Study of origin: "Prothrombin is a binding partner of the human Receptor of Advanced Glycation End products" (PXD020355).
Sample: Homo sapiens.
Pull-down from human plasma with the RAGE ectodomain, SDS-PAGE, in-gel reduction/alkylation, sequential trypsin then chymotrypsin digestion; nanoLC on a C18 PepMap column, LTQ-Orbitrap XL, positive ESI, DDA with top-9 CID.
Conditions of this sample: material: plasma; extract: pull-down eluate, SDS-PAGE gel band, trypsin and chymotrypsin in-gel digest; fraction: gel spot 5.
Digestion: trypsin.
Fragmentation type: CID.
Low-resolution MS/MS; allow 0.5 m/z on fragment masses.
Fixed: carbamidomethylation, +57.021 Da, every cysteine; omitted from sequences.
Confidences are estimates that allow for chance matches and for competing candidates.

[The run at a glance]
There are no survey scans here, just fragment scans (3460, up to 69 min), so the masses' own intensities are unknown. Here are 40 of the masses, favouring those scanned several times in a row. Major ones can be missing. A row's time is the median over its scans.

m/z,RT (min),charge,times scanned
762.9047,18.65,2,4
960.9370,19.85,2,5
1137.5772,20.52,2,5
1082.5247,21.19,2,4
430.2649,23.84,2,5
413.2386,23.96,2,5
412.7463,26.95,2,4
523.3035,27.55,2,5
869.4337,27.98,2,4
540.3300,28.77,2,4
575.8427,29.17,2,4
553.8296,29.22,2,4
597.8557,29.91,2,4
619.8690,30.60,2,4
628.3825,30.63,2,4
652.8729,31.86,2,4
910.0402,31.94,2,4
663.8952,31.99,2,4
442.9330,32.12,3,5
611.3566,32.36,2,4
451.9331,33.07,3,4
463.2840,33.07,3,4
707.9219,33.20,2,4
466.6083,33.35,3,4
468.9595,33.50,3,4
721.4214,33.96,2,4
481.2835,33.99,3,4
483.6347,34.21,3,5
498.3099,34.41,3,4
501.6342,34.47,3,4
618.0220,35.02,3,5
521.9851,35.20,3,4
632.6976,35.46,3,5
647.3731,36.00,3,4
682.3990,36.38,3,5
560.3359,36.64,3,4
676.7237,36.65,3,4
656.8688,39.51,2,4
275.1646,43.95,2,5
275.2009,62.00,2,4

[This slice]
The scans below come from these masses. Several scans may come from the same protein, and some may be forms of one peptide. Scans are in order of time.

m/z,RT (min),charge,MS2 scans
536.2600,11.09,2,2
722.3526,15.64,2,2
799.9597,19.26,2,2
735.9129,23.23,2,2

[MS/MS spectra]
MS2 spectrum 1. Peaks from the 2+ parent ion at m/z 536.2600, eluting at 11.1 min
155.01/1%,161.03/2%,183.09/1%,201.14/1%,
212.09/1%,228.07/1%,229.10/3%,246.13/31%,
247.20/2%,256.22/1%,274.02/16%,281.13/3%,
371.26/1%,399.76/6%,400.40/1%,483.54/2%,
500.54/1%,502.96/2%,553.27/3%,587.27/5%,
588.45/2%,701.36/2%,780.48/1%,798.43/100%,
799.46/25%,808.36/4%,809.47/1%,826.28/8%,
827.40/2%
Possible peptides: {"CLPNPEDVK": "99%"}
From: C4b-binding protein alpha chain (C4BPA, P04003)
Fragment ions:
  229.10 y2-NH3
  246.13 y2 or a2
  274.02 b2
  399.76 y7 2+
  587.27 y5
  588.45 y5 iso1
  798.43 y7
  799.46 y7 iso1
  808.36 b7-H2O
  809.47 b7-H2O iso1
  826.28 b7
  827.40 b7 iso1

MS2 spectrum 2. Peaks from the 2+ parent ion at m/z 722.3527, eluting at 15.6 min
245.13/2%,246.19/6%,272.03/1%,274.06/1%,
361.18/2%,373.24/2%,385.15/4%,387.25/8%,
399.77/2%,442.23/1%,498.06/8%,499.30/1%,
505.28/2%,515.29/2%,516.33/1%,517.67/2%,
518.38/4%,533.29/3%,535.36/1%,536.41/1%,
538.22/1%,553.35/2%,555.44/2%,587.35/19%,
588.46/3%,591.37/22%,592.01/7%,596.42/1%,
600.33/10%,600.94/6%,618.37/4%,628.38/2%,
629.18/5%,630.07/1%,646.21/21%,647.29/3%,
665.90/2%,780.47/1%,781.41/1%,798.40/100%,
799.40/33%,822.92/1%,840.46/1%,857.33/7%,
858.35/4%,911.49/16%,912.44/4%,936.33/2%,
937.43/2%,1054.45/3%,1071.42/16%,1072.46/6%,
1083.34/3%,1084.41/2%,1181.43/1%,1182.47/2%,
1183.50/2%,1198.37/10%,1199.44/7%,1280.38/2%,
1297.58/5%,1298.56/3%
Compared with scan 1, this peptide measures about 372.19 Da heavier. Shared peaks include that scan's y5, y7 and y7 2+. Moved by the same mass: that scan's b2 to 646.21 (b5 here), b7 to 1198.37 (b10 here).
Possible peptides: {"LMQCLPNPEDVK": "99%"}
From: C4b-binding protein alpha chain (C4BPA, P04003)
Fragment ions:
  246.19 y2
  361.18 y3
  399.77 y7 2+
  515.29 b4-H2O
  516.33 b4-H2O iso1
  533.29 b4
  587.35 y5
  588.46 y5 iso1
  591.37 y10-H2O 2+
  600.33 y10 2+
  618.37 a5
  628.38 b5-H2O
  629.18 b5-NH3
  630.07 b5-NH3 iso1
  646.21 b5
  647.29 b5 iso1
  665.90 y11 2+
  798.40 y7
  799.40 y7 iso1
  857.33 b7
  858.35 b7 iso1
  911.49 y8
  912.44 y8 iso1
  937.43 b8-NH3
  1054.45 y9-NH3
  1071.42 y9
  1072.46 y9 iso1
  1083.34 b9
  1084.41 b9 iso1
  1182.47 y10-NH3
  1198.37 b10
  1297.58 b11
  1298.56 b11 iso1

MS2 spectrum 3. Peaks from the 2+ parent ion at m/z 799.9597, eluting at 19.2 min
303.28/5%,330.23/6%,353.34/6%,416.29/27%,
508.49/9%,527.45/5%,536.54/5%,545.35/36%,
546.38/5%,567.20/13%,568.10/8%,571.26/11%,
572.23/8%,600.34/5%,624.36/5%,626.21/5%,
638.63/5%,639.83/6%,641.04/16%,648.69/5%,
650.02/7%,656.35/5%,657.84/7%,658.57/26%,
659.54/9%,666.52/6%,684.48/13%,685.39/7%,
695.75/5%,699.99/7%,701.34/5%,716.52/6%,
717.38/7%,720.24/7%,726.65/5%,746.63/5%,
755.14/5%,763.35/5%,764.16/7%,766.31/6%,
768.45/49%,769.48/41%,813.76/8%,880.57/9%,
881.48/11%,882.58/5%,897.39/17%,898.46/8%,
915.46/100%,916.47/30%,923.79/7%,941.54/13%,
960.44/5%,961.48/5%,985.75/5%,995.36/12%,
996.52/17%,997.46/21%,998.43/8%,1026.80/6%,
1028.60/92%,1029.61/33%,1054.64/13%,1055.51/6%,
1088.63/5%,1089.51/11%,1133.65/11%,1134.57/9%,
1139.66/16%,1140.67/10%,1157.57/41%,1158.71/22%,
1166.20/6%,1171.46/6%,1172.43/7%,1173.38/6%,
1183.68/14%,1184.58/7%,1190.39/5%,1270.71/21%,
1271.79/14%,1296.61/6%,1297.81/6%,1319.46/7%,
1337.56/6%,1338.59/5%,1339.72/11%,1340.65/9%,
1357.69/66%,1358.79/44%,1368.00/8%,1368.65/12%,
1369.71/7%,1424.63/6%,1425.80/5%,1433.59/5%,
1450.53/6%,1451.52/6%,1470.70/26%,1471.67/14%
Possible peptides: {"KLSLEIEQLELQR": "99%"}
From: C4b-binding protein alpha chain (C4BPA, P04003)
Fragment ions:
  303.28 y2
  416.29 y3
  545.35 y4
  546.38 y4 iso1
  571.26 b5
  658.57 y5
  659.54 y5 iso1
  666.52 b6-H2O
  684.48 b6
  685.39 b6 iso1
  915.46 y7
  916.47 y7 iso1
  941.54 b8
  1028.60 y8
  1029.61 y8 iso1
  1054.64 b9
  1055.51 b9 iso1
  1139.66 y9-H2O
  1140.67 y9-H2O iso1
  1157.57 y9
  1158.71 y9 iso1
  1183.68 b10
  1184.58 b10 iso1
  1270.71 y10
  1271.79 y10 iso1
  1296.61 b11
  1297.81 b11 iso1
  1339.72 y11-H2O
  1340.65 y11-H2O iso1
  1357.69 y11
  1358.79 y11 iso1
  1470.70 y12
  1471.67 y12 iso1

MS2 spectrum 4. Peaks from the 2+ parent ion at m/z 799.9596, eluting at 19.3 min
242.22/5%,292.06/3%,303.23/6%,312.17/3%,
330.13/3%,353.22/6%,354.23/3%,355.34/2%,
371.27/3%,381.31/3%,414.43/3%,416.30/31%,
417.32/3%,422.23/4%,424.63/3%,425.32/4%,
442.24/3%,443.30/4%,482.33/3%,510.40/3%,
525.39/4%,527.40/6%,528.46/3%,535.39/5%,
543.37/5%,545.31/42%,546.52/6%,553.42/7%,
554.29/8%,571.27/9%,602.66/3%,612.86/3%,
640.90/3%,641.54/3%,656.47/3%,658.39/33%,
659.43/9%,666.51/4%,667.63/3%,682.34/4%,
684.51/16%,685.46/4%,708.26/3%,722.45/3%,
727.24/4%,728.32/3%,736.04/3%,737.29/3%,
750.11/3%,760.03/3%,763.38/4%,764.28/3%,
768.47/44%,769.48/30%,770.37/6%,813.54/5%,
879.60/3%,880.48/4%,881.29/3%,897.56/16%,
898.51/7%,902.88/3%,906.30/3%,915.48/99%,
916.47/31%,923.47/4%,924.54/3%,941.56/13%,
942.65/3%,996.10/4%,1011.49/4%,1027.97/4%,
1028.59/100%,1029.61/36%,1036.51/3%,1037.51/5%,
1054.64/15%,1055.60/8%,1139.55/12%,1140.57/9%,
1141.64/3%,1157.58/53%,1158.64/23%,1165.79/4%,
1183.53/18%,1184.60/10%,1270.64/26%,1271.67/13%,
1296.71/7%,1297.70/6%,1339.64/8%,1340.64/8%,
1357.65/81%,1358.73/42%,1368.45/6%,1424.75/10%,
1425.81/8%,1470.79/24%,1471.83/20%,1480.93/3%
Same precursor as scan 3 and at about the same time. Shared peaks include that scan's y4, y5, y7, y8, y9, y10, y11 and y12.
Possible peptides: {"KLSLEIEQLELQR": "99%"}
From: C4b-binding protein alpha chain (C4BPA, P04003)
Fragment ions:
  242.22 b2
  303.23 y2
  312.17 b3-NH3
  416.30 y3
  417.32 y3 iso1
  425.32 b4-NH3
  442.24 b4
  543.37 a5
  545.31 y4
  553.42 b5-H2O
  554.29 b5-NH3
  571.27 b5
  656.47 a6
  658.39 y5
  659.43 y5 iso1
  684.51 b6
  685.46 b6 iso1
  813.54 b7
  897.56 y7-H2O
  915.48 y7
  916.47 y7 iso1
  923.47 b8-H2O
  941.56 b8
  942.65 b8 iso1
  1028.59 y8
  1029.61 y8 iso1
  1036.51 b9-H2O
  1037.51 b9-NH3
  1054.64 b9
  1055.60 b9 iso1
  1139.55 y9-H2O
  1157.58 y9
  1158.64 y9 iso1
  1183.53 b10
  1184.60 b10 iso1
  1270.64 y10
  1271.67 y10 iso1
  1296.71 b11
  1297.70 b11 iso1
  1339.64 y11-H2O
  1357.65 y11
  1358.73 y11 iso1
  1424.75 b12
  1425.81 b12 iso1
  1470.79 y12
  1471.83 y12 iso1

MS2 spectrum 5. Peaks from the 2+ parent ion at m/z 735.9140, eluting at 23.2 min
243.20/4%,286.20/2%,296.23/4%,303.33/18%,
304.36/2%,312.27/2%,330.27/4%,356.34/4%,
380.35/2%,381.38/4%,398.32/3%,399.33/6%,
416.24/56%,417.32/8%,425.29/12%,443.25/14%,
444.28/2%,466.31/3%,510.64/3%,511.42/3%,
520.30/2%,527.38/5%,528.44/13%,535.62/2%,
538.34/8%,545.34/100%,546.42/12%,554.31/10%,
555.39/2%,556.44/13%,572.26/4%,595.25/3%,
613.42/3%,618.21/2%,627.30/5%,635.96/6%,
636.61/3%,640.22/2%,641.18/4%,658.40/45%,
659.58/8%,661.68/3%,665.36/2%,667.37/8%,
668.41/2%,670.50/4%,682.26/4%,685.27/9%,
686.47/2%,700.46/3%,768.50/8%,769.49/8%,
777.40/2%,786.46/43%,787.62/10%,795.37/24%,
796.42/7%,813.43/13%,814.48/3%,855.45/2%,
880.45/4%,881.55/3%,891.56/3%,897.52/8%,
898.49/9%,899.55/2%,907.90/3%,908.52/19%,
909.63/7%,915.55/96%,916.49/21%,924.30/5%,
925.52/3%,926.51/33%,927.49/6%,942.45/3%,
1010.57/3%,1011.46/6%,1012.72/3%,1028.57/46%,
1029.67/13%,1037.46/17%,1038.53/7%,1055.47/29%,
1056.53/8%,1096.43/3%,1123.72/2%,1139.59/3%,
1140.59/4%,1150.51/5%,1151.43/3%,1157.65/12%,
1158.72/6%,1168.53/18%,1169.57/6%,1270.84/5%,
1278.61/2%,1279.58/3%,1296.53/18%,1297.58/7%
Against scan 4, this peptide measures about 128.09 Da lighter. Recurring here: that scan's y2, y3, y4, y5, y7, y8 and y9. Shifted by that mass: that scan's b5 to 443.25 (b4 here), b6 to 556.44 (b5 here), b7 to 685.27 (b6 here), b8 to 813.43 (b7 here), b9 to 926.51 (b8 here).
Possible peptides: {"LSLEIEQLELQR": "99%"}
From: C4b-binding protein alpha chain (C4BPA, P04003)
Fragment ions:
  296.23 b3-H2O
  303.33 y2
  398.32 y3-H2O
  399.33 y3-NH3
  416.24 y3
  417.32 y3 iso1
  425.29 b4-H2O
  443.25 b4
  444.28 b4 iso1
  527.38 y4-H2O
  538.34 b5-H2O
  545.34 y4
  546.42 y4 iso1
  556.44 b5
  658.40 y5
  659.58 y5 iso1
  667.37 b6-H2O
  668.41 b6-H2O iso1
  685.27 b6
  768.50 y6-H2O
  786.46 y6
  787.62 y6 iso1
  795.37 b7-H2O
  813.43 b7
  814.48 b7 iso1
  897.52 y7-H2O
  898.49 y7-NH3 or a8
  908.52 b8-H2O
  915.55 y7
  916.49 y7 iso1
  926.51 b8
  927.49 b8 iso1
  1010.57 y8-H2O
  1028.57 y8
  1029.67 y8 iso1
  1037.46 b9-H2O
  1055.47 b9
  1056.53 b9 iso1
  1139.59 y9-H2O
  1157.65 y9
  1158.72 y9 iso1
  1168.53 b10
  1169.57 b10 iso1
  1278.61 b11-H2O

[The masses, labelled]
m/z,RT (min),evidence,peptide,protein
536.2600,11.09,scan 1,CLPNPEDVK,C4BPA
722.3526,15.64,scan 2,LMQCLPNPEDVK,C4BPA
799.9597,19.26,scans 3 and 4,KLSLEIEQLELQR,C4BPA
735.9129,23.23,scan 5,LSLEIEQLELQR,C4BPA

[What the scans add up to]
- Scans 1, 2, 3, 4 and 5: 4 peptides of C4b-binding protein alpha chain (C4BPA, P04003). These scans cover residues 555-566 and 573-585 of its 597 residues.